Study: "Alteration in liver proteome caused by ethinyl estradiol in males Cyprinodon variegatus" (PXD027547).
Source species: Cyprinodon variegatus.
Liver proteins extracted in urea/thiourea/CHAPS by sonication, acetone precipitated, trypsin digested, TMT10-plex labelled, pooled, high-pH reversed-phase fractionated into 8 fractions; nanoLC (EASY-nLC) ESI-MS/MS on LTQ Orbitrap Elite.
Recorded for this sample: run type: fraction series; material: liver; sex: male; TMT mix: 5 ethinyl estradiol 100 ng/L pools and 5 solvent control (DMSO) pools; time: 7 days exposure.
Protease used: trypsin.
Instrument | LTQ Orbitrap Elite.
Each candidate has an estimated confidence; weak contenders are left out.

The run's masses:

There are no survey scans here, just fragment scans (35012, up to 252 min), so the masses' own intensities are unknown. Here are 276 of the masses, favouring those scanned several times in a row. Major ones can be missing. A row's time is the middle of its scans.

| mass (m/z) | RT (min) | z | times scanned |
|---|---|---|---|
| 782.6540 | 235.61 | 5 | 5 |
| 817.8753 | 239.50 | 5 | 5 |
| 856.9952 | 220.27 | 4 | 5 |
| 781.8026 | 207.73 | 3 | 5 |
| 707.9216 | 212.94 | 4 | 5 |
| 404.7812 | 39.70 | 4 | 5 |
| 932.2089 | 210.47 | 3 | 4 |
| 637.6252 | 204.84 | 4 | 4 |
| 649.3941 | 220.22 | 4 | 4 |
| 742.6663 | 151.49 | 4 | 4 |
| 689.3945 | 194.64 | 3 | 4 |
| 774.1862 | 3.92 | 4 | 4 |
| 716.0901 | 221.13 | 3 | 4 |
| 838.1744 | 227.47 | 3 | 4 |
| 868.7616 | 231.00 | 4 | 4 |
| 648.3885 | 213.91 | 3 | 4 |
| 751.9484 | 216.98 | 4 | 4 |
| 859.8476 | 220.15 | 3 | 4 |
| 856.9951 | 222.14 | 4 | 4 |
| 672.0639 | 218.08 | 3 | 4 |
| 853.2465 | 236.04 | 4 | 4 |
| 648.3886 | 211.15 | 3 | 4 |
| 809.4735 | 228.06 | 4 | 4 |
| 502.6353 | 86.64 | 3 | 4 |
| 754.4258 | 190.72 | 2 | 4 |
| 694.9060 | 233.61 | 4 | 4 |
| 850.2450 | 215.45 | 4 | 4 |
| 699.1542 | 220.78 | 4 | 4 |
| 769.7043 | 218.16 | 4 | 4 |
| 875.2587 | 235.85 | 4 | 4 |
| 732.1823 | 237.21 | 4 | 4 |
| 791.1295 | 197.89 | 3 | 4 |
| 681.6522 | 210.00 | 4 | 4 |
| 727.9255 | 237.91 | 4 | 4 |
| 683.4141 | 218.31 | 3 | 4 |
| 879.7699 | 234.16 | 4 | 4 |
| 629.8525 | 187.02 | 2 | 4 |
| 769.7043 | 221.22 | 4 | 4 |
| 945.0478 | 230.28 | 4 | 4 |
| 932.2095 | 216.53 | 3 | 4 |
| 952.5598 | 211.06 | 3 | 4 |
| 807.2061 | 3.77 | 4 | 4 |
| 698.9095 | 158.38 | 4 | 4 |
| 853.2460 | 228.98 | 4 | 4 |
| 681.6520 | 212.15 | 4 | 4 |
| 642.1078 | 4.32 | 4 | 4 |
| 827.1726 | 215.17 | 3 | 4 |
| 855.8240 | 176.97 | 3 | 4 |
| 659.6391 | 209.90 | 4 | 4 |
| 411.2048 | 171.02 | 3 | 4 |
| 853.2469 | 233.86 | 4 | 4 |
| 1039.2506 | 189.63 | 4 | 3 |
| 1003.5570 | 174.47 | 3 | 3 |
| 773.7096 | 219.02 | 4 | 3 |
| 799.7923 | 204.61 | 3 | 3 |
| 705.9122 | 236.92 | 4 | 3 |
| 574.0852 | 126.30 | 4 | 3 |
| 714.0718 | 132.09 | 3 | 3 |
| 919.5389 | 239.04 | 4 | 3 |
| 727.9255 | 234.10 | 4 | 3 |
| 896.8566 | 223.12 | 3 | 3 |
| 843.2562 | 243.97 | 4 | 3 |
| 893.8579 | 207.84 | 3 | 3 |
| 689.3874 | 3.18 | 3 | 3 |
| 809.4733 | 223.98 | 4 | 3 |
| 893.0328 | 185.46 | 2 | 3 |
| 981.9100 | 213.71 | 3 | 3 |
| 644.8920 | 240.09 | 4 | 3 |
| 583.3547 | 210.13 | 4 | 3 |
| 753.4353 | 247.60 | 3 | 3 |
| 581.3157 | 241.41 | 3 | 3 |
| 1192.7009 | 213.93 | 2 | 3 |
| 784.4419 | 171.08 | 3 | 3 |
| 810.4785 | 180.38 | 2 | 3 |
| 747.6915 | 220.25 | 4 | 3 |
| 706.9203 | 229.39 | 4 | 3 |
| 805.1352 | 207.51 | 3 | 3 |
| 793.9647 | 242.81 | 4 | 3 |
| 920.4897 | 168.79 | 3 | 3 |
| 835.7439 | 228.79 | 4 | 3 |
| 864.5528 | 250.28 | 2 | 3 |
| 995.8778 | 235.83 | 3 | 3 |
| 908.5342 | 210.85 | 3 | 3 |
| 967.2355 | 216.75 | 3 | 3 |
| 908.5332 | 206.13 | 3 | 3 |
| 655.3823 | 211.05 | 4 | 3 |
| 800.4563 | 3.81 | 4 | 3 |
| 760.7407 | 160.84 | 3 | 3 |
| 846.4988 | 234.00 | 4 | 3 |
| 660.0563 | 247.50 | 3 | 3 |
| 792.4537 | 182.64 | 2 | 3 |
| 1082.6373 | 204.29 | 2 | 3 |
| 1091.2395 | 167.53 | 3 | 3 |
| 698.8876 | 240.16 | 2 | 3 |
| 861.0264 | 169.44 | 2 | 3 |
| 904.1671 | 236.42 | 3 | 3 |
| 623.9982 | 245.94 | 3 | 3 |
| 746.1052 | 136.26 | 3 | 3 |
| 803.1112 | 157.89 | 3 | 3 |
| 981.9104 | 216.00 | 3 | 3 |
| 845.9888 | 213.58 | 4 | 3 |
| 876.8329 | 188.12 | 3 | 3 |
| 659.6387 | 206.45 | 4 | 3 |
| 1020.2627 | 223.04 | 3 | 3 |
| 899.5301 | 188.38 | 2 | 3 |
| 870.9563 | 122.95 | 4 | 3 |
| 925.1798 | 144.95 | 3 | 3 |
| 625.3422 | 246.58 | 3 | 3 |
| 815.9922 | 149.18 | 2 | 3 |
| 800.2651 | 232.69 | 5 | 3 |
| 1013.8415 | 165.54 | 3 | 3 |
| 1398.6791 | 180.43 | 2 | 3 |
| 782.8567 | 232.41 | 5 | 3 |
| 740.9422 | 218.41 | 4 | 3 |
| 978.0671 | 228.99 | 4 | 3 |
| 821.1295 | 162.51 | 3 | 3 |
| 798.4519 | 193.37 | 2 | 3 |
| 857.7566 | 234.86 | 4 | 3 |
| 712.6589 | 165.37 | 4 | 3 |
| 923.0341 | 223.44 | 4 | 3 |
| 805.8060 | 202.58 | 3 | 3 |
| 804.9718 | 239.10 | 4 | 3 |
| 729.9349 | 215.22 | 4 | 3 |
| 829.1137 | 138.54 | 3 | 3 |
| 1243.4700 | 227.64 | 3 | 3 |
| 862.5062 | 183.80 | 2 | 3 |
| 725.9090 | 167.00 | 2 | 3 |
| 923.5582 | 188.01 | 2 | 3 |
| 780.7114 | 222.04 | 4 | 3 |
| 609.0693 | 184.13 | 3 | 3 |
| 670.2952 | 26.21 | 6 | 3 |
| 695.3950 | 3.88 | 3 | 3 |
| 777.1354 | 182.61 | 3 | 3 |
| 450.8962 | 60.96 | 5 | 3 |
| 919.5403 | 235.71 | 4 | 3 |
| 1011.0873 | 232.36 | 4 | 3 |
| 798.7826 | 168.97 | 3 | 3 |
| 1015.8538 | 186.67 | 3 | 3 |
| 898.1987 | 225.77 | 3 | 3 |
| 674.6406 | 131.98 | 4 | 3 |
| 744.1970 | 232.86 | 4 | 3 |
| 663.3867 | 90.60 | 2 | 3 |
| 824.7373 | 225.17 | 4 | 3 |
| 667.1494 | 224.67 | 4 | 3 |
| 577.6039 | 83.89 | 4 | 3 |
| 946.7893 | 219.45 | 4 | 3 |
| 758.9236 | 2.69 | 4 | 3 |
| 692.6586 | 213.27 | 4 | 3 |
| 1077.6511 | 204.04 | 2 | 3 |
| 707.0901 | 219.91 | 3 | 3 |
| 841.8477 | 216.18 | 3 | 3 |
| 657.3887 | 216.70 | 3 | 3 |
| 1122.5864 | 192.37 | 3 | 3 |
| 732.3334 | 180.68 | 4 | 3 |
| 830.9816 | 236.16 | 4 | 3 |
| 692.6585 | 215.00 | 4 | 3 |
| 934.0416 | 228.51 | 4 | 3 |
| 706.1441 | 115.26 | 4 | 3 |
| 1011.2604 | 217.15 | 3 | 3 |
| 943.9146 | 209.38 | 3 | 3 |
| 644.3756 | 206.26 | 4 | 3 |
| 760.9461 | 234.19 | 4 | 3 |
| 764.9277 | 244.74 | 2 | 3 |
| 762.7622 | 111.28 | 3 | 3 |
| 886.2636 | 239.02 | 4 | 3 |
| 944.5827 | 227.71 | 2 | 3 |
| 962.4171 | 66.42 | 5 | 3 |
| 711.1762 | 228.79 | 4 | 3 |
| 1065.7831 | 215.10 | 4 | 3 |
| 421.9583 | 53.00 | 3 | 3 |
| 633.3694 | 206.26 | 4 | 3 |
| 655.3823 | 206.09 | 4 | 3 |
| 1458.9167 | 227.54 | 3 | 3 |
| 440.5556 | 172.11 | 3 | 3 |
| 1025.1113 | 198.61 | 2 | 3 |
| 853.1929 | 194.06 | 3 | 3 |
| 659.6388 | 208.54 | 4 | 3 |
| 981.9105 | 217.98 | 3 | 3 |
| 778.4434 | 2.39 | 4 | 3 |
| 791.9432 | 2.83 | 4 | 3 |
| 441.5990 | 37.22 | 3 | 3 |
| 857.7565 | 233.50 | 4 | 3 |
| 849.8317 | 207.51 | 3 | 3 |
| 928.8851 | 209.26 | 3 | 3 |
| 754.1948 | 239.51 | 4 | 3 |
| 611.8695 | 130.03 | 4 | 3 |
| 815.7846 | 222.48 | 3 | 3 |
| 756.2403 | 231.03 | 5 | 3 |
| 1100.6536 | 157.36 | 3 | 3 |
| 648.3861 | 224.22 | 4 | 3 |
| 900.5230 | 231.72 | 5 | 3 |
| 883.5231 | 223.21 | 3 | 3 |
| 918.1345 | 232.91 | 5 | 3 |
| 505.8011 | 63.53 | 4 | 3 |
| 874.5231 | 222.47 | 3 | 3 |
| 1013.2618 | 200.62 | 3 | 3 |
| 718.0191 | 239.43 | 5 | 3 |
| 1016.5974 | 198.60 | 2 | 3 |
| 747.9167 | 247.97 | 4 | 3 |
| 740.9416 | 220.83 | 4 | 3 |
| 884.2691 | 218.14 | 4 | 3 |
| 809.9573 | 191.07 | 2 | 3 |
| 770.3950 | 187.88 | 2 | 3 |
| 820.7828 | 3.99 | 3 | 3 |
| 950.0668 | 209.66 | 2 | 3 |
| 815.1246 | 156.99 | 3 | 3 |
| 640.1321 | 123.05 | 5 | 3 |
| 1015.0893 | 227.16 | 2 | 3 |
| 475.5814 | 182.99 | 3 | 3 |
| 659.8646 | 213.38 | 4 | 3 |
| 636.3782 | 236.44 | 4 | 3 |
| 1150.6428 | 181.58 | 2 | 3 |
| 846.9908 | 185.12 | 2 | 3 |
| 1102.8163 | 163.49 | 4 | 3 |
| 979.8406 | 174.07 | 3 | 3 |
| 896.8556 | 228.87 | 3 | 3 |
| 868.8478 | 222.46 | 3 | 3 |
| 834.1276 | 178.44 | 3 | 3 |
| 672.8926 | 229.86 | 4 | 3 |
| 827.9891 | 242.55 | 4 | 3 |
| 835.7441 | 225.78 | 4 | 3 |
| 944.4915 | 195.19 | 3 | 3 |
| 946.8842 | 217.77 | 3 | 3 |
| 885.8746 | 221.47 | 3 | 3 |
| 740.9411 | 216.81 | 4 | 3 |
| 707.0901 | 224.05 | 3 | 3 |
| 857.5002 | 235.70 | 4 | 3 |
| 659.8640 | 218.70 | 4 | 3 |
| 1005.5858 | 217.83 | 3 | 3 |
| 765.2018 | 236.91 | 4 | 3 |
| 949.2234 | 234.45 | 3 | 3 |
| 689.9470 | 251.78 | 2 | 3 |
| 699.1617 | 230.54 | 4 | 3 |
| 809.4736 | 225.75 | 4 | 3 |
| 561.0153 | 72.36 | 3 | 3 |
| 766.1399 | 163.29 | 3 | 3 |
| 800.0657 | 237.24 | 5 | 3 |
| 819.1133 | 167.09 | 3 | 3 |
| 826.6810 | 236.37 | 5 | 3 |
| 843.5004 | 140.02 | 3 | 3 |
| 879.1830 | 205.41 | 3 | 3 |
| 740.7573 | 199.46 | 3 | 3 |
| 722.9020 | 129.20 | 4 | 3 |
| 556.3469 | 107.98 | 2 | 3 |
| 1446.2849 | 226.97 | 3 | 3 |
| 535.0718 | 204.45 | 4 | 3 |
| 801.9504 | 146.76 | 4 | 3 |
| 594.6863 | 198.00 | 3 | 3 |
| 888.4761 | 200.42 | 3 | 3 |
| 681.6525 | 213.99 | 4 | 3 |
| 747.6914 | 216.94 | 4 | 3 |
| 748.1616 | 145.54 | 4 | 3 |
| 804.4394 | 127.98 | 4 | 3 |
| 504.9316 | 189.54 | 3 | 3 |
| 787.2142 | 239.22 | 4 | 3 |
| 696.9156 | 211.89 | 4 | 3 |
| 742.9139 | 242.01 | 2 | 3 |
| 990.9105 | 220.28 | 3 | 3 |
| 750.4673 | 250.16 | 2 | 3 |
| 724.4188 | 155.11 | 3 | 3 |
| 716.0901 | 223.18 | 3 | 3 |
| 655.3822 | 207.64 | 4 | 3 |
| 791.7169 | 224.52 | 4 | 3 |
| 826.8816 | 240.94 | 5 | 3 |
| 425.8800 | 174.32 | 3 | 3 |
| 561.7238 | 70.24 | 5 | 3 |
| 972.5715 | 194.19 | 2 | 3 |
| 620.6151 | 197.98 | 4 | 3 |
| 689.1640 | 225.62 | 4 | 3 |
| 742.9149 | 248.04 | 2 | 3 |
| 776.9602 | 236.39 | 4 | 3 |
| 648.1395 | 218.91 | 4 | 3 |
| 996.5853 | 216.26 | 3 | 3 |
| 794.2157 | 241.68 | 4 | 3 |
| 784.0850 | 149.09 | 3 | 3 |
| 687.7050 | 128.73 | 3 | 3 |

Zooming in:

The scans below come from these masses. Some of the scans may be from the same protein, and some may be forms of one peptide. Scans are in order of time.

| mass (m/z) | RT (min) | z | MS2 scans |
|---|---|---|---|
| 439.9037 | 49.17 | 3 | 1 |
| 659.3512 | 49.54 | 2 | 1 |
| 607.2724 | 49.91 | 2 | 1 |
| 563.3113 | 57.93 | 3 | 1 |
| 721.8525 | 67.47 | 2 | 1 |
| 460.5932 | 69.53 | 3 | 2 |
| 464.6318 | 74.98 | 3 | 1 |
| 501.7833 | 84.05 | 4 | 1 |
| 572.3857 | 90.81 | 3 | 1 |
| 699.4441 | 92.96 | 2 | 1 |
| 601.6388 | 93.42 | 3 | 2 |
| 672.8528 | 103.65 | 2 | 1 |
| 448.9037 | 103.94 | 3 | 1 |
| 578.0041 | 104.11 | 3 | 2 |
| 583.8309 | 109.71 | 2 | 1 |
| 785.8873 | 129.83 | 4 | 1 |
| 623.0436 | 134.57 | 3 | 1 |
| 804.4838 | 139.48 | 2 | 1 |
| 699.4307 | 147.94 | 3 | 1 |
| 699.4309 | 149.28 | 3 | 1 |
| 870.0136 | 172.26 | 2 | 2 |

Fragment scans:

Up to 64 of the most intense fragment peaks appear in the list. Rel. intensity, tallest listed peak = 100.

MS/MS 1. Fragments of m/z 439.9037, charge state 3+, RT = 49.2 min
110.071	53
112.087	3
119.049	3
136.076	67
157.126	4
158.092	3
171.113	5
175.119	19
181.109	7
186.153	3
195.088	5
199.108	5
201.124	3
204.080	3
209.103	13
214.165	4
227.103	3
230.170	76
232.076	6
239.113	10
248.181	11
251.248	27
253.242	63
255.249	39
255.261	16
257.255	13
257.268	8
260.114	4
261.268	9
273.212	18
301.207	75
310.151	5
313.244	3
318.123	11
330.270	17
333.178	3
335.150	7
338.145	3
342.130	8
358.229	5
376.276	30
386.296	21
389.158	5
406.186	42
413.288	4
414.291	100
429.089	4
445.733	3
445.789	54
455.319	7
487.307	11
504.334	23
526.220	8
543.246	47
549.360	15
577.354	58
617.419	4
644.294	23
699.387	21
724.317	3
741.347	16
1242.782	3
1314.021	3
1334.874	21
Ranking: {"(tmt)-ALYPTHAC(cam)R": "99%"}
Fragment ions: b2 at 414.291, tag ion at 230.170, b1 at 301.207, imm. Y at 136.076, b3 at 577.354, imm. H at 110.071, y4 at 543.246, y3 at 406.186, y5 at 644.294, a2 at 386.296, y1 at 175.119, a1 at 273.212, y6 at 741.347, a3 at 549.360, internal HA at 209.103, y2-NH3 at 318.123, internal TH at 239.113, y4-NH3 at 526.220, y2 at 335.150, internal HA-CO at 181.109, internal AC(cam) at 232.076, y3-NH3 at 389.158, internal PT-CO at 171.113, internal PT at 199.108, internal THA at 310.151, imm. R-NH3 at 112.087, y6-NH3 at 724.317, y1-NH3 at 158.092, internal AC(cam)-CO at 204.080

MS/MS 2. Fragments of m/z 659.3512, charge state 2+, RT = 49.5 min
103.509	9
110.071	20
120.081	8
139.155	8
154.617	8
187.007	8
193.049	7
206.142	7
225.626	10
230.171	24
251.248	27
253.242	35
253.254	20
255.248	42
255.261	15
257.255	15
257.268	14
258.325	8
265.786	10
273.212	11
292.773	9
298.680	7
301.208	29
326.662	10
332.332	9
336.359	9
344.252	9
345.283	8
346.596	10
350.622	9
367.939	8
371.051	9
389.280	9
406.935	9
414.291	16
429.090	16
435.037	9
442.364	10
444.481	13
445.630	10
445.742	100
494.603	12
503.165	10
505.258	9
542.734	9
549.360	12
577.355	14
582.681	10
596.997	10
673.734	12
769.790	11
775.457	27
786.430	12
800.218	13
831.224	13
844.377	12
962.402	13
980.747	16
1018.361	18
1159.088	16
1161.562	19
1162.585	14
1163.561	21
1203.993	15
Same neutral mass as scan 1, in a different charge state and at about the same time. Recurring here: that scan's b1, b2 and b3.
Ranking: {"(tmt)-ALYPTHAC(cam)R": "90%"}
Fragment ions: b1 at 301.208, b5 at 775.457, tag ion at 230.171, imm. H at 110.071, b2 at 414.291, b3 at 577.355, a3 at 549.360, a1 at 273.212

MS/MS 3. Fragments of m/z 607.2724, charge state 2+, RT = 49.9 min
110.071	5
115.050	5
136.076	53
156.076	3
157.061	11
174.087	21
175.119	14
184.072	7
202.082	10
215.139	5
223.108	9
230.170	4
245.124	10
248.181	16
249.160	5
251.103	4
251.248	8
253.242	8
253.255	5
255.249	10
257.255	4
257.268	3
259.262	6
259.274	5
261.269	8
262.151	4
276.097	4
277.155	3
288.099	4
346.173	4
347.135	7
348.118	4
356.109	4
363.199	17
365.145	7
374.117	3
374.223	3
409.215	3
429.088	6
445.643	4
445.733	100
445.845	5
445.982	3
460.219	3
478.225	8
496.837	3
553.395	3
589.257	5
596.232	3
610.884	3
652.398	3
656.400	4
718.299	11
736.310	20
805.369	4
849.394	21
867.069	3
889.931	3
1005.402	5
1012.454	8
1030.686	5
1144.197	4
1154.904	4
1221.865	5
Ranking: {"NSYLEEDTSR": "99%"}
Fragment ions: imm. Y at 136.076, y7 at 849.394, a2 at 174.087, b6 at 736.310, y3 at 363.199, y1 at 175.119, b6-H2O at 718.299, b2 at 202.082, y2-NH3 at 245.124, internal SY-CO at 223.108, b4 at 478.225, y8 at 1012.454, b3-H2O at 347.135, b3 at 365.145, b2-H2O at 184.072, internal YL-CO at 249.160, b5-H2O at 589.257, y2 at 262.151, internal SY at 251.103, internal EED-H2O at 356.109, y3-NH3 at 346.173, b3-NH3 at 348.118, internal YL at 277.155, internal EED at 374.117, b4-H2O at 460.219

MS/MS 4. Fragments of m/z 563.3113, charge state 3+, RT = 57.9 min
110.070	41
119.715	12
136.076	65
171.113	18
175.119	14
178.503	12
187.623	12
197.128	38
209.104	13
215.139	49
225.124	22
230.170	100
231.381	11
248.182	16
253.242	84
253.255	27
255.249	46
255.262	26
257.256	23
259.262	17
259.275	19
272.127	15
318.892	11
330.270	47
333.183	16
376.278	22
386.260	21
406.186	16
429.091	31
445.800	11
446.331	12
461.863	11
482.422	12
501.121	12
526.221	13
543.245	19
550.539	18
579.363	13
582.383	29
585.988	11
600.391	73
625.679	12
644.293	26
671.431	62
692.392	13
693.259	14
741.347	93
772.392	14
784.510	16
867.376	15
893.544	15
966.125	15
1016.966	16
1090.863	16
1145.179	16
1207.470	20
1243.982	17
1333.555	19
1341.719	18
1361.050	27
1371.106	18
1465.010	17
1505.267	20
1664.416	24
Against scan 1, this peptide measures about 370.22 Da heavier. The peaks in common include scan 1's y1, y3, y4, y5 and y6. Moved by the same mass: that scan's b1 to 671.431 (b4 here), b2 to 784.510 (b5 here).
Ranking: {"ELK(tmt)ALYPTHAC(cam)R": "99%"}
Fragment ions: tag ion at 230.170, y6 at 741.347, b3 at 600.391, imm. Y at 136.076, b4 at 671.431, a2 at 215.139, imm. H at 110.070, b3-H2O at 582.383, y5 at 644.293, b2-H2O at 225.124, y4 at 543.245, b5 at 784.510, y3 at 406.186, y4++ at 272.127, y1 at 175.119, y4-NH3 at 526.221

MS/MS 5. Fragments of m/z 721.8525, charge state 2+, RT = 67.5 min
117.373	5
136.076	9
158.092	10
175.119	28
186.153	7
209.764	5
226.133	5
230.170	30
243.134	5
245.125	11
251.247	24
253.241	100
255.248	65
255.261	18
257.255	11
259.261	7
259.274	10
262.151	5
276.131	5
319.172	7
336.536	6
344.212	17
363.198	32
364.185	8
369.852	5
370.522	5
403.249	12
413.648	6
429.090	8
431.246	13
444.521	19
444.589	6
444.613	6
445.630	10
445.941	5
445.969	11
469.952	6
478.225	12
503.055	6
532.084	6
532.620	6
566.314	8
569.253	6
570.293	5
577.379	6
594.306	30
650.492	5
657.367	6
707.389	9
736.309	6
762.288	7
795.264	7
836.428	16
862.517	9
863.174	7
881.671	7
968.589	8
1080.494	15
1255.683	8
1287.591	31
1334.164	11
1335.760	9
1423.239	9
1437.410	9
Relative to scan 3, this peptide measures about 229.16 Da heavier. The peaks in common include scan 3's y1, y2 and y3. Moved by the same mass: that scan's b2 to 431.246, b3 to 594.306, b4 to 707.389.
Ranking: {"(tmt)-NSYLEEDTSR": "99%"}
Fragment ions: y3 at 363.198, tag ion at 230.170, b3 at 594.306, y1 at 175.119, b1 at 344.212, b5 at 836.428, b7 at 1080.494, b2 at 431.246, y4 at 478.225, a2 at 403.249, y2-NH3 at 245.125, y1-NH3 at 158.092, b4 at 707.389, imm. Y at 136.076, a3 at 566.314, internal SYL at 364.185, y6 at 736.309, y2 at 262.151

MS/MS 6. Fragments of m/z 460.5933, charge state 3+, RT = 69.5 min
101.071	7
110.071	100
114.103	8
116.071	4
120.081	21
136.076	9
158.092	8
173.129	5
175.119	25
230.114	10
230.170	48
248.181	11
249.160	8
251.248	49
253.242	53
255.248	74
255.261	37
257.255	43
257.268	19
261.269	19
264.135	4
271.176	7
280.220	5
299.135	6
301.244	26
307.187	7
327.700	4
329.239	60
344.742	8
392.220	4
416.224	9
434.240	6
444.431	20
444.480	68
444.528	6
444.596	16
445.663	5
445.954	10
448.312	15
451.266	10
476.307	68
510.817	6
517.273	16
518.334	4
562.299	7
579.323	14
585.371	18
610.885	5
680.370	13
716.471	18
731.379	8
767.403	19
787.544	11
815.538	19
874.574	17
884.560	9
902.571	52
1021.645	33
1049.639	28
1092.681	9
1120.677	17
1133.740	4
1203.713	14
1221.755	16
Ranking: {"(tmt)-VFHSTQYIR": "99%"}
Fragment ions: imm. H at 110.071, b2 at 476.307, b1 at 329.239, tag ion at 230.170, a1 at 301.244, y1 at 175.119, imm. F at 120.081, y6 at 767.403, a3 at 585.371, a2 at 448.312, y4 at 579.323, y5 at 680.370, y3 at 451.266, imm. Y at 136.076, y1-NH3 at 158.092, y2-NH3 at 271.176, y4-NH3 at 562.299, imm. Q at 101.071, b3++ at 307.187, y3-NH3 at 434.240, b5-H2O++ at 392.220

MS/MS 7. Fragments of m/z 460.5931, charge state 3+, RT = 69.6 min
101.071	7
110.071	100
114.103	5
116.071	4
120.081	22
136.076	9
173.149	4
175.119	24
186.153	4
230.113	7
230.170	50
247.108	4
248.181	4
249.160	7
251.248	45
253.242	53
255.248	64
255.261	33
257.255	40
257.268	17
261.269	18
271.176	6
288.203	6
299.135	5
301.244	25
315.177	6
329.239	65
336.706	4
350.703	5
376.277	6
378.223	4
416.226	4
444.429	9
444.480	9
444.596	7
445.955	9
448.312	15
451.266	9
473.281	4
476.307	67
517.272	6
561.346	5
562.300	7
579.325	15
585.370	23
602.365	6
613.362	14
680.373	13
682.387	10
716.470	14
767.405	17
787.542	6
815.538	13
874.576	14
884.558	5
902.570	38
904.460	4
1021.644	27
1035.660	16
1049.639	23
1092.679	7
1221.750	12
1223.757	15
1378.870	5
Same precursor as scan 6 and at about the same time. The peaks in common include scan 6's b1, b2, y1, y3, y4, y5 and y6.
Ranking: {"(tmt)-VFHSTQYIR": "99%"}
Fragment ions: imm. H at 110.071, b2 at 476.307, b1 at 329.239, tag ion at 230.170, a1 at 301.244, y1 at 175.119, a3 at 585.370, imm. F at 120.081, y6 at 767.405, a2 at 448.312, y4 at 579.325, b3 at 613.362, y5 at 680.373, b4-H2O at 682.387, y3 at 451.266, imm. Y at 136.076, y4-NH3 at 562.300, imm. Q at 101.071, internal TQ at 230.113, y2 at 288.203, y2-NH3 at 271.176, b4++ at 350.703, y7 at 904.460

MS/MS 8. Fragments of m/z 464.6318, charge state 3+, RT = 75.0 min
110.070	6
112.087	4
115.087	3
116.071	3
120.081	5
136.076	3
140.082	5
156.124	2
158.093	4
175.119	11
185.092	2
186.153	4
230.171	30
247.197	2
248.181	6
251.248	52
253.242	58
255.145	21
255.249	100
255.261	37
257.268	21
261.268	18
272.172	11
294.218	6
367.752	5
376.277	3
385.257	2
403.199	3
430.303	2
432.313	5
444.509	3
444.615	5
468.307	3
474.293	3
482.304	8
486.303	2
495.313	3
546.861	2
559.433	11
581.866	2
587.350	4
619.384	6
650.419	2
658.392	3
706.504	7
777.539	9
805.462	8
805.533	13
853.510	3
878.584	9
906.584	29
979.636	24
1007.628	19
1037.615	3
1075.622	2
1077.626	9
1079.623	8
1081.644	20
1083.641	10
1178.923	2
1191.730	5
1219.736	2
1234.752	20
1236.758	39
Ranking: {"(tmt)-K(tmt)FATTIPR": "99%"}
Fragment ions: tag ion at 230.171, b4 at 906.584, a5 at 979.636, y2-NH3 at 255.145, b5 at 1007.628, b3 at 805.533, a1 at 559.433, y1 at 175.119, y2 at 272.172, a4 at 878.584, a3 at 777.539, y7 at 805.462, a2 at 706.504, b1++ at 294.218, b2++ at 367.752, imm. F at 120.081, y1-NH3 at 158.093, imm. R-NH3 at 112.087, y5 at 587.350, y6 at 658.392, b5-H2O++ at 495.313, y3 at 385.257, y4 at 486.303

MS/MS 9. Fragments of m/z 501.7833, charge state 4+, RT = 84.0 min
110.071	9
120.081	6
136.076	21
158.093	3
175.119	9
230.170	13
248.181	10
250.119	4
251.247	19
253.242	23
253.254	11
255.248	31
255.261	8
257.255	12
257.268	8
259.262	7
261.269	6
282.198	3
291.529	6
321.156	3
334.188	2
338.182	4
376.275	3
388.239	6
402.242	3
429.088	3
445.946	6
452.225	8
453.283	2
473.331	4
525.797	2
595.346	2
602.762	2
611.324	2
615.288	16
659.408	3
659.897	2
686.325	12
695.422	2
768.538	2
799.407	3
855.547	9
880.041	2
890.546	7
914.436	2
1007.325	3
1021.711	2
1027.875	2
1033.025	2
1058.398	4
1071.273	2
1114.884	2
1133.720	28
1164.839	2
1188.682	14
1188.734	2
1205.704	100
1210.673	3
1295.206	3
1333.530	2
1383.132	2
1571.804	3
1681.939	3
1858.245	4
Ranking: {"(tmt)-RK(tmt)EFADIAYNYR": "99%"}
Fragment ions: b6 at 1205.704, imm. Y at 136.076, y4 at 615.288, b6-NH3 at 1188.682, tag ion at 230.170, y5 at 686.325, b3-NH3 at 855.547, y1 at 175.119, y3 at 452.225, imm. F at 120.081, b3+++ at 291.529, y2 at 338.182, y6 at 799.407, y1-NH3 at 158.093, y2-NH3 at 321.156, b7++ at 659.897, b8++ at 695.422, y7 at 914.436

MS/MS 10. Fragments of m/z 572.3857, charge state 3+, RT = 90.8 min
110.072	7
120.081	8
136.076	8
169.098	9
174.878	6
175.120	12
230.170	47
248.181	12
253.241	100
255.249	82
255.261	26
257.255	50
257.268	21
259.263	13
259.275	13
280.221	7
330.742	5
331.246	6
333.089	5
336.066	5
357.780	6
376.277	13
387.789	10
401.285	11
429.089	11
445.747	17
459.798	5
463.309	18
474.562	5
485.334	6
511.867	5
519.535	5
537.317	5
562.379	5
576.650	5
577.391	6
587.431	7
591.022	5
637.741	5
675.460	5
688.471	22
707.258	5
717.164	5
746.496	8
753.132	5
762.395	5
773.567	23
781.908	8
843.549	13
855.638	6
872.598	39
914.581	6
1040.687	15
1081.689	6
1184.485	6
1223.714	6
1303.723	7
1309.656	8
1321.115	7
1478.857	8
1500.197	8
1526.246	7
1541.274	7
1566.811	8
Ranking: {"(tmt)-K(tmt)TIAPALVSK(tmt)": "99%"}
Fragment ions: tag ion at 230.170, b4 at 872.598, a3 at 773.567, b2 at 688.471, y2 at 463.309, b6 at 1040.687, y1 at 376.277, y6 at 843.549, b3++ at 401.285, y5 at 746.496, b1 at 587.431, b7++ at 577.391, y7 at 914.581, b5++ at 485.334, y4 at 675.460, y3 at 562.379

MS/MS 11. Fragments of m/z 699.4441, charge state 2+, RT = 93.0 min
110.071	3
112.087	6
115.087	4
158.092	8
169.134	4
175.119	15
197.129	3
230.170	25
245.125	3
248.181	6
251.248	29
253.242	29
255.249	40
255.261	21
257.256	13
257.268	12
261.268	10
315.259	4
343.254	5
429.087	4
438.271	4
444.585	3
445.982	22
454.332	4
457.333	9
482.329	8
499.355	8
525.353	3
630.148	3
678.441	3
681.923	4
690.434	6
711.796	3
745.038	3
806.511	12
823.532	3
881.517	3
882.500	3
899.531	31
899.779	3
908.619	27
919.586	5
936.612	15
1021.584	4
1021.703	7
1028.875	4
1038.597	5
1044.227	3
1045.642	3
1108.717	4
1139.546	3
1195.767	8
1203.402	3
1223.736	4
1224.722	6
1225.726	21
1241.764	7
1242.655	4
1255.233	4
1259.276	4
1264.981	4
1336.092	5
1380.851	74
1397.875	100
Ranking: {"(tmt)-LRPVAGLLSSR": "99%"}
Fragment ions: prec at 1397.875, y9 at 899.531, a7 at 908.619, tag ion at 230.170, b7 at 936.612, y1 at 175.119, b6-NH3 at 806.511, y1-NH3 at 158.092, b2 at 499.355, b2-NH3 at 482.329, imm. R-NH3 at 112.087, prec-H2O++ at 690.434, b1 at 343.254, y10-NH3 at 1038.597, b7-NH3 at 919.586, a1 at 315.259, b8++ at 525.353, y9-NH3 at 882.500, b6 at 823.532, y9-H2O at 881.517, y2-NH3 at 245.125

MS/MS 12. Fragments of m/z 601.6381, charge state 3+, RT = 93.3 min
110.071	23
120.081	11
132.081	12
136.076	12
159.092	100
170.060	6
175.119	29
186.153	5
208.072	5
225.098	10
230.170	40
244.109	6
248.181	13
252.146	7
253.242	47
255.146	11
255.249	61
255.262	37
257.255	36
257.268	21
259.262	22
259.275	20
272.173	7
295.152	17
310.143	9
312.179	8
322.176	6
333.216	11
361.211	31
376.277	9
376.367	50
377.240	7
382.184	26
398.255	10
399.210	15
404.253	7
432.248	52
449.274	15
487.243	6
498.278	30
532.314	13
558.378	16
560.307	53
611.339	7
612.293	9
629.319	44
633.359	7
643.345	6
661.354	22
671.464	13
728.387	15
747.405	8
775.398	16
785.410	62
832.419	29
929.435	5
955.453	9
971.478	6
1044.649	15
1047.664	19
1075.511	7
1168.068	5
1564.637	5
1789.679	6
Ranking: {"(tmt)-MAQTNGWGVMVSHR": "99%"}
Fragment ions: imm. W at 159.092, y7 at 785.410, b3 at 560.307, b2 at 432.248, y5 at 629.319, tag ion at 230.170, b1 at 361.211, y4 at 498.278, y1 at 175.119, b6 at 832.419, y3-NH3 at 382.184, imm. H at 110.071, b4 at 661.354, y2-NH3 at 295.152, b5 at 775.398, y6 at 728.387, y3 at 399.210, a3 at 532.314, a1 at 333.216, internal SH at 225.098, y5-NH3 at 612.293, y2 at 312.179, a5 at 747.405, b8 at 1075.511, a4 at 633.359, a2 at 404.253, internal GW at 244.109, b4-H2O at 643.345

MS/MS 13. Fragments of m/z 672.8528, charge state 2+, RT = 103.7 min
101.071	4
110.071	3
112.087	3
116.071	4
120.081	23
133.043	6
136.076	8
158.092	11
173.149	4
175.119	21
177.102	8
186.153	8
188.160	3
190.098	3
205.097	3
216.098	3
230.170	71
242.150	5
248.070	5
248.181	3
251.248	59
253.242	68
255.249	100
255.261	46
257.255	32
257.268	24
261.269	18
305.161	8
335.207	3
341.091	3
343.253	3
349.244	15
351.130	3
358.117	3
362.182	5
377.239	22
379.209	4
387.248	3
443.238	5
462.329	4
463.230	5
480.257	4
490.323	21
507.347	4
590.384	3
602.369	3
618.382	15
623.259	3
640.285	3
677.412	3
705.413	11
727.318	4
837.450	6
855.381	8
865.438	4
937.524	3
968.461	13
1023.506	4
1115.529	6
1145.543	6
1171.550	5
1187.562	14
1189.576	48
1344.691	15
Ranking: {"(tmt)-FLQSC(cam)TGFR": "99%"}
Fragment ions: tag ion at 230.170, imm. F at 120.081, b1 at 377.239, y1 at 175.119, b2 at 490.323, b3 at 618.382, a1 at 349.244, prec at 1344.691, y8 at 968.461, b4 at 705.413, y1-NH3 at 158.092, y7 at 855.381, y2-NH3 at 305.161, imm. C(cam) at 133.043, a5 at 837.450, y3-NH3 at 362.182, y4-NH3 at 463.230, y3 at 379.209, y4 at 480.257, y6 at 727.318, b5 at 865.438, imm. Q at 101.071, a2 at 462.329, b7 at 1023.506, imm. R-NH3 at 112.087, y5 at 640.285, y5-NH3 at 623.259, a3 at 590.384

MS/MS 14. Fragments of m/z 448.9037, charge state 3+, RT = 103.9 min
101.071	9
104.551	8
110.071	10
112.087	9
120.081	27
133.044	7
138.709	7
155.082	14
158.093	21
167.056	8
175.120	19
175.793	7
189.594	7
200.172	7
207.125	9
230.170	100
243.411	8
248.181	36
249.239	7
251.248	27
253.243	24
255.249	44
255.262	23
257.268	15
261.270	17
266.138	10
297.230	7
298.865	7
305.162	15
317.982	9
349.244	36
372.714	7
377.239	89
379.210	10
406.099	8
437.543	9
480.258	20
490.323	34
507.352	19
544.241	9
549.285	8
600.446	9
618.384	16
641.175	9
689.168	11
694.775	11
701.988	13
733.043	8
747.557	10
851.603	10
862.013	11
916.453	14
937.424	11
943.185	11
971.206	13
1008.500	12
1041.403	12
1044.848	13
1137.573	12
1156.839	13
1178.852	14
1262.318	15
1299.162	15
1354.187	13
Same neutral mass as scan 13, in a different charge state and at about the same time. Recurring here: scan 13's b1, b2, b3, y1, y3 and y4.
Ranking: {"(tmt)-FLQSC(cam)TGFR": "99%"}
Fragment ions: tag ion at 230.170, b1 at 377.239, a1 at 349.244, b2 at 490.323, imm. F at 120.081, y1-NH3 at 158.093, y4 at 480.258, y1 at 175.120, b3 at 618.384, y2-NH3 at 305.162, y3 at 379.210, imm. Q at 101.071, imm. R-NH3 at 112.087, imm. C(cam) at 133.044

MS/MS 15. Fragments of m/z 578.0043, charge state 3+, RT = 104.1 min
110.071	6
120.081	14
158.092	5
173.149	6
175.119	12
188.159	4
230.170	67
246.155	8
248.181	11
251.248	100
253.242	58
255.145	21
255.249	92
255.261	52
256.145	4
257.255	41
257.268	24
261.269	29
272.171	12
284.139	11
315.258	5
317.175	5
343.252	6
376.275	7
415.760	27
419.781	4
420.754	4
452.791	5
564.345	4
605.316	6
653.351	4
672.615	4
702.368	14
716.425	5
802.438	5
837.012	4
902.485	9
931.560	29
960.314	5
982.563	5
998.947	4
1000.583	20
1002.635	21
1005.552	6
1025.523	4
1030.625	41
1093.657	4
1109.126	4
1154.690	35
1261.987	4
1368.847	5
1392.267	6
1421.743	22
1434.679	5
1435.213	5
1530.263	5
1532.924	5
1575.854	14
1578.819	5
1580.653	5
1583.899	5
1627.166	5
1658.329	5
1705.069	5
Ranking: {"(tmt)-QK(tmt)DTVPWFPR": "99%"}
Fragment ions: tag ion at 230.170, b5 at 1030.625, b4 at 931.560, b3++ at 415.760, y2-NH3 at 255.145, a5 at 1002.635, y5 at 702.368, imm. F at 120.081, y1 at 175.119, y2 at 272.171, y7 at 902.485, y4 at 605.316, y1-NH3 at 158.092, b6++ at 564.345

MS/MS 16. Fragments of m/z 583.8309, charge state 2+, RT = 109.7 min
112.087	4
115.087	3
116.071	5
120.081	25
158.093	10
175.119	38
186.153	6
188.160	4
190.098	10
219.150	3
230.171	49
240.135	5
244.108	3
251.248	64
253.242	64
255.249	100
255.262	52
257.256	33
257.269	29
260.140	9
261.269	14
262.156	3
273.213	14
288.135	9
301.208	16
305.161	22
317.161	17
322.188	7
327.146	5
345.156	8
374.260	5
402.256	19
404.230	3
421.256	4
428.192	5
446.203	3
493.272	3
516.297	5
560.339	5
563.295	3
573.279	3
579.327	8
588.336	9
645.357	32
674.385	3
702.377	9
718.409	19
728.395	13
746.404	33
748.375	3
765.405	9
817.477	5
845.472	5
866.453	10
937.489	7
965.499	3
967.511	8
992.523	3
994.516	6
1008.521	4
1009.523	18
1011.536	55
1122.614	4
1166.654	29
Ranking: {"(tmt)-ATWGTVFR": "99%"}
Fragment ions: tag ion at 230.171, y1 at 175.119, b5 at 746.404, b4 at 645.357, prec at 1166.654, imm. F at 120.081, y2-NH3 at 305.161, a5 at 718.409, b2 at 402.256, b1 at 301.208, a1 at 273.213, b5-H2O at 728.395, y1-NH3 at 158.093, y7 at 866.453, b3 at 588.336, y6 at 765.405, internal TWG at 345.156, y5 at 579.327, y2 at 322.188, a6 at 817.477, a3 at 560.339, a2 at 374.260, internal TWG-H2O at 327.146, b6 at 845.472, imm. R-NH3 at 112.087, y3 at 421.256, y6-NH3 at 748.375, internal TWGT at 446.203, y3-NH3 at 404.230

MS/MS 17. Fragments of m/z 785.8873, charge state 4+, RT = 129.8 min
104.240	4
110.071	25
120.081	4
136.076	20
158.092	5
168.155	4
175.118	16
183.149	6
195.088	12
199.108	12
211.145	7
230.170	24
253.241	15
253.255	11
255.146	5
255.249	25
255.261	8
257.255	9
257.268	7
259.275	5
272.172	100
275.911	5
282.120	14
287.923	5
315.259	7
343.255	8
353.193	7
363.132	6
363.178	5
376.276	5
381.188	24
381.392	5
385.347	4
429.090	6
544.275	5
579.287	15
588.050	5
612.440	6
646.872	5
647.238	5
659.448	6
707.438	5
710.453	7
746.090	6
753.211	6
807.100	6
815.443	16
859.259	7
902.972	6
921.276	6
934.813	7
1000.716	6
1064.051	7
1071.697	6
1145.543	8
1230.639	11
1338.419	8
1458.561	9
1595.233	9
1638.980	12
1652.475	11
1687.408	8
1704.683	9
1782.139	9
Ranking: {"HGSVPTYTPEPDVC(cam)HELLGHVPLFADPR": "90%"}
Fragment ions: y2 at 272.172, imm. H at 110.071, b4 at 381.188, imm. Y at 136.076, y1 at 175.118, y7 at 815.443, b6 at 579.287, b3 at 282.120, b2 at 195.088, a4 at 353.193, b4-H2O at 363.178, internal PLFAD at 544.275, y1-NH3 at 158.092, y2-NH3 at 255.146, imm. F at 120.081

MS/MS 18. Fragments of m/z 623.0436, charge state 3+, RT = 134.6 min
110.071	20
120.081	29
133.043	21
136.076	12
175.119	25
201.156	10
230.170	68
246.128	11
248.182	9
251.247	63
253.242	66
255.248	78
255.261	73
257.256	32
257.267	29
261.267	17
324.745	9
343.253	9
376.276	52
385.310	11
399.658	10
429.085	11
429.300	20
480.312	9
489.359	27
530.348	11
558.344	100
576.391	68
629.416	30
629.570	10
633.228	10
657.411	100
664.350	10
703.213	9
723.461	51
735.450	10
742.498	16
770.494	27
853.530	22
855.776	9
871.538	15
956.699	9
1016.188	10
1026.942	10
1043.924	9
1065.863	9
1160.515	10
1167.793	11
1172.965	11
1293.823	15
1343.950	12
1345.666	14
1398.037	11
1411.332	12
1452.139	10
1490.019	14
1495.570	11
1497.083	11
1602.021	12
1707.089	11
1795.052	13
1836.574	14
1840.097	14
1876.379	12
Ranking: {"K(tmt)AEVITC(cam)LFSLK(tmt)": "98%"}
Fragment ions: b4 at 657.411, b3 at 558.344, tag ion at 230.170, y3 at 576.391, y1 at 376.276, y4 at 723.461, a4 at 629.416, imm. F at 120.081, y2 at 489.359, b5 at 770.494, b6-H2O at 853.530, imm. C(cam) at 133.043, b2 at 429.300, a5 at 742.498, b6 at 871.538, a3 at 530.348

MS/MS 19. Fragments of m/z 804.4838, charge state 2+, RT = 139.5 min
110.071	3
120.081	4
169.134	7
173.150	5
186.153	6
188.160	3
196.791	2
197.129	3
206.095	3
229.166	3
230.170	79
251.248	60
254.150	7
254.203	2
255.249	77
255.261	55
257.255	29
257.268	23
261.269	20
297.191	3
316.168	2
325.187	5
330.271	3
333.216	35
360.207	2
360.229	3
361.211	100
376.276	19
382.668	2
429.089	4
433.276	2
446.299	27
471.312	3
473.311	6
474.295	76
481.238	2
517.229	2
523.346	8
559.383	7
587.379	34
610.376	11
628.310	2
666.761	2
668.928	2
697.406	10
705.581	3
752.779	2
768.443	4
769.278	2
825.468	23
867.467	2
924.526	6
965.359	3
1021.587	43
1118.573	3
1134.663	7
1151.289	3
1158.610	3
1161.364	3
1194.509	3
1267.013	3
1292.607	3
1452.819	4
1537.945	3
Ranking: {"(tmt)-MILPVGASSFK(tmt)": "99%"}
Fragment ions: b1 at 361.211, tag ion at 230.170, b2 at 474.295, y8 at 1021.587, a1 at 333.216, b3 at 587.379, a2 at 446.299, y6 at 825.468, y1 at 376.276, y3 at 610.376, y4 at 697.406, y2 at 523.346, internal PVG at 254.150, y9 at 1134.663, internal PV-CO at 169.134, a3 at 559.383, y7 at 924.526, internal PVGA at 325.187, y5 at 768.443, imm. F at 120.081, internal PV at 197.129

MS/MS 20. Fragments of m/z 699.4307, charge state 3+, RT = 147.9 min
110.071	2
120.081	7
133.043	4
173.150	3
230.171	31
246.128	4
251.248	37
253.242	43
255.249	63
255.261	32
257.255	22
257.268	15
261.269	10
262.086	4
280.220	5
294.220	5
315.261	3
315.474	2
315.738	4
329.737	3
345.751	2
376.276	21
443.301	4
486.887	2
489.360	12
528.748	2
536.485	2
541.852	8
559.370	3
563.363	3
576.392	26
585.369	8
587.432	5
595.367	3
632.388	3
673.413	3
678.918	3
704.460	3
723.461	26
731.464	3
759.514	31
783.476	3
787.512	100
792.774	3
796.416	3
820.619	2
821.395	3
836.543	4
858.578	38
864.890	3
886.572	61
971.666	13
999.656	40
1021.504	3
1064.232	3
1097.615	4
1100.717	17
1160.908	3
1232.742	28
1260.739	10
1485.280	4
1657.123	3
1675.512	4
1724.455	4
Relative to scan 18, the neutral mass is about 229.16 Da heavier. Shared peaks include scan 18's y1, y2, y3 and y4. Shifted by that mass: that scan's b3 to 787.512, b4 to 886.572, b5 to 999.656, b6 to 1100.717.
Ranking: {"(tmt)-K(tmt)AEVITC(cam)LFSLK(tmt)": "99%"}
Fragment ions: b3 at 787.512, b4 at 886.572, b5 at 999.656, a4 at 858.578, tag ion at 230.171, a3 at 759.514, a7 at 1232.742, y3 at 576.392, y4 at 723.461, y1 at 376.276, b6 at 1100.717, a5 at 971.666, y2 at 489.360, b7 at 1260.739, b6-H2O++ at 541.852, imm. F at 120.081, b1 at 587.432, b1++ at 294.220, y5 at 836.543, internal TC(cam) at 262.086, y7 at 1097.615, imm. C(cam) at 133.043, y3-NH3 at 559.370, b2++ at 329.737

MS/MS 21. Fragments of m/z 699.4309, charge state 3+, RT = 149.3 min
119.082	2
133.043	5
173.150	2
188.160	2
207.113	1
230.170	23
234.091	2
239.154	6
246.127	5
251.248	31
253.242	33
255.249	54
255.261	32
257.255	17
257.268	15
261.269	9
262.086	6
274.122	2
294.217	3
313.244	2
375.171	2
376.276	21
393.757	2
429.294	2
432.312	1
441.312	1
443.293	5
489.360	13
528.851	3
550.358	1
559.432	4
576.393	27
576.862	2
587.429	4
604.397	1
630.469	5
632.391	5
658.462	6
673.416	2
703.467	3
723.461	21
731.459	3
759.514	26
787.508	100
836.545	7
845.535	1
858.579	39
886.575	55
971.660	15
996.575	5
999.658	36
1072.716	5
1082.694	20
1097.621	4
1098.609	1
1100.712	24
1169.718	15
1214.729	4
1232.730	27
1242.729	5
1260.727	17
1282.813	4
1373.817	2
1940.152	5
The same precursor as scan 20. Shared peaks include scan 20's b6, b7, y1, y2, y3, y4, y5 and y7.
Ranking: {"(tmt)-K(tmt)AEVITC(cam)LFSLK(tmt)": "99%"}
Fragment ions: b3 at 787.508, b4 at 886.575, a4 at 858.579, b5 at 999.658, y3 at 576.393, a3 at 759.514, b6 at 1100.712, tag ion at 230.170, y1 at 376.276, y4 at 723.461, b6-H2O at 1082.694, b7 at 1260.727, a5 at 971.660, y2 at 489.360, y5 at 836.545, b2 at 658.462, internal TC(cam) at 262.086, y6 at 996.575, internal C(cam)L-CO at 246.127, a6 at 1072.716, imm. C(cam) at 133.043, b7-H2O at 1242.729, a2 at 630.469, a1 at 559.432, y7 at 1097.621, b1 at 587.429, b1++ at 294.217, b8 at 1373.817, internal ITC(cam) at 375.171, internal C(cam)L at 274.122, internal TC(cam)-CO at 234.091

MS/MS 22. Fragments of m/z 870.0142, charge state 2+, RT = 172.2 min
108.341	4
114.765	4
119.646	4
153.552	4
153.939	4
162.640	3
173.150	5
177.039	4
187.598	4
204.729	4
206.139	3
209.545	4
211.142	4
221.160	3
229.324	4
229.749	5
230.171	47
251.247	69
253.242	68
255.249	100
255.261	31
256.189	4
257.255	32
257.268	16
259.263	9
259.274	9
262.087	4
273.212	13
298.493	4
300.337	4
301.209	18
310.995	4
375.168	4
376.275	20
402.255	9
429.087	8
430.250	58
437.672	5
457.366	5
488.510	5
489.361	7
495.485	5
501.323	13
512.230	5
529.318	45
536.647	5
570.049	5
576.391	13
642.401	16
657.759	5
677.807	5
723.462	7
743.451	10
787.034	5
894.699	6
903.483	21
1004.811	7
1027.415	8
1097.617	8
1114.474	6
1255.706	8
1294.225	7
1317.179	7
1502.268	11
Compared with scan 18, this peptide measures about 128.10 Da lighter. Shared peaks include scan 18's y1, y2, y3 and y4. Shifted by that mass: scan 18's b2 to 301.209 (b1 here), b3 to 430.250 (b2 here), b4 to 529.318 (b3 here), b5 to 642.401 (b4 here), b6 to 743.451 (b5 here).
Ranking: {"(tmt)-AEVITC(cam)LFSLK(tmt)": "99%"}
Fragment ions: b2 at 430.250, tag ion at 230.171, b3 at 529.318, b6 at 903.483, y1 at 376.275, b1 at 301.209, b4 at 642.401, y3 at 576.391, a3 at 501.323, a1 at 273.212, b5 at 743.451, a2 at 402.255, y7 at 1097.617, y4 at 723.462, y2 at 489.361, internal ITC(cam) at 375.168

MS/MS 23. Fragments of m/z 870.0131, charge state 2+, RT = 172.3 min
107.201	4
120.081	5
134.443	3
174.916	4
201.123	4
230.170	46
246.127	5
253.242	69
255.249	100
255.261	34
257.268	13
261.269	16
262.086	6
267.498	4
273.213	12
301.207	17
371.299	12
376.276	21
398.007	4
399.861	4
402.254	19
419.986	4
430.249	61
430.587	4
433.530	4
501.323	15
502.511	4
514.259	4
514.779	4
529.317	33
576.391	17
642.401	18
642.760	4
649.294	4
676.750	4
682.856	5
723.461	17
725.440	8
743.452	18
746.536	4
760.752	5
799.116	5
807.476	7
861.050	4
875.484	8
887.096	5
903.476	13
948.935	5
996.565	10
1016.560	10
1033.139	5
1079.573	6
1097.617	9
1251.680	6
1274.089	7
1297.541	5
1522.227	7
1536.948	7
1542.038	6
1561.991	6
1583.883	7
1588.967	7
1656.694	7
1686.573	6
The same precursor as scan 22 and at about the same time. Recurring here: scan 22's b3, b4, b5, b6, y1, y3, y4 and y7.
Ranking: {"(tmt)-AEVITC(cam)LFSLK(tmt)": "99%"}
Fragment ions: b2 at 430.249, tag ion at 230.170, b3 at 529.317, y1 at 376.276, a2 at 402.254, b5 at 743.452, b4 at 642.401, b1 at 301.207, y3 at 576.391, y4 at 723.461, a3 at 501.323, b6 at 903.476, a1 at 273.213, b7 at 1016.560, y6 at 996.565, y7 at 1097.617, a6 at 875.484, b5-H2O at 725.440, imm. F at 120.081

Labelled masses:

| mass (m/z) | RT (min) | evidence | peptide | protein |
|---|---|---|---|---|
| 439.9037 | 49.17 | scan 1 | (tmt)-ALYPTHAC(cam)R | Phenylalanine-4-hydroxylase (A0A3Q2D4E9) |
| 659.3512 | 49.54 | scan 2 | (tmt)-ALYPTHAC(cam)R | Phenylalanine-4-hydroxylase (A0A3Q2D4E9) |
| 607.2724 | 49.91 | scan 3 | NSYLEEDTSR | Phenylalanine-4-hydroxylase (A0A3Q2D4E9) |
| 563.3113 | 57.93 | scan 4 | ELK(tmt)ALYPTHAC(cam)R | Phenylalanine-4-hydroxylase (A0A3Q2D4E9) |
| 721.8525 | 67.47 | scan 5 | (tmt)-NSYLEEDTSR | Phenylalanine-4-hydroxylase (A0A3Q2D4E9) |
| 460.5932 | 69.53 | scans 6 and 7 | (tmt)-VFHSTQYIR | Phenylalanine-4-hydroxylase (A0A3Q2D4E9) |
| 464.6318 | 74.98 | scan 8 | (tmt)-K(tmt)FATTIPR | Phenylalanine-4-hydroxylase (A0A3Q2D4E9) |
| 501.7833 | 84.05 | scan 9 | (tmt)-RK(tmt)EFADIAYNYR | Phenylalanine-4-hydroxylase (A0A3Q2D4E9) |
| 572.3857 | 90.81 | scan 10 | (tmt)-K(tmt)TIAPALVSK(tmt) | phosphopyruvate hydratase (A0A3Q2CIT6) |
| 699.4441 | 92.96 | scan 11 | (tmt)-LRPVAGLLSSR | Phenylalanine-4-hydroxylase (A0A3Q2D4E9) |
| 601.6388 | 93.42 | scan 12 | (tmt)-MAQTNGWGVMVSHR | phosphopyruvate hydratase (A0A3Q2CIT6) |
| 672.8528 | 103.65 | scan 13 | (tmt)-FLQSC(cam)TGFR | Phenylalanine-4-hydroxylase (A0A3Q2D4E9) |
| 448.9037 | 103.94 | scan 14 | (tmt)-FLQSC(cam)TGFR | Phenylalanine-4-hydroxylase (A0A3Q2D4E9) |
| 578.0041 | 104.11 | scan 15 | (tmt)-QK(tmt)DTVPWFPR | Phenylalanine-4-hydroxylase (A0A3Q2D4E9) |
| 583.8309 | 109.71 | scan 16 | (tmt)-ATWGTVFR | Phenylalanine-4-hydroxylase (A0A3Q2D4E9) |
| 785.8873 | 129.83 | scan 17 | HGSVPTYTPEPDVC(cam)HELLGHVPLFADPR | Phenylalanine-4-hydroxylase (A0A3Q2D4E9) |
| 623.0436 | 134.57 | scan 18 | K(tmt)AEVITC(cam)LFSLK(tmt) | Phenylalanine-4-hydroxylase (A0A3Q2D4E9) |
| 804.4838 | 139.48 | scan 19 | (tmt)-MILPVGASSFK(tmt) | phosphopyruvate hydratase (A0A3Q2CIT6) |
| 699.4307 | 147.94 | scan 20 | (tmt)-K(tmt)AEVITC(cam)LFSLK(tmt) | Phenylalanine-4-hydroxylase (A0A3Q2D4E9) |
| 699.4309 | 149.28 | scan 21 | (tmt)-K(tmt)AEVITC(cam)LFSLK(tmt) | Phenylalanine-4-hydroxylase (A0A3Q2D4E9) |
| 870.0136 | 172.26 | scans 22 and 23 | (tmt)-AEVITC(cam)LFSLK(tmt) | Phenylalanine-4-hydroxylase (A0A3Q2D4E9) |

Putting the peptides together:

- Scans 1, 2, 3, 4, 5, 6, 7, 8, 9, 11, 13, 14, 15, 16, 17, 18, 20, 21, 22 and 23: 13 peptides of Phenylalanine-4-hydroxylase (A0A3Q2D4E9). These scans cover residues 46-67, 139-148, 183-194, 210-229, 258-277, 287-323 and 426-433 of its 477 residues.
- Scans 10, 12 and 19: 3 peptides of phosphopyruvate hydratase (A0A3Q2CIT6). These scans cover residues 71-80, 169-179 and 359-372 of its 432 residues.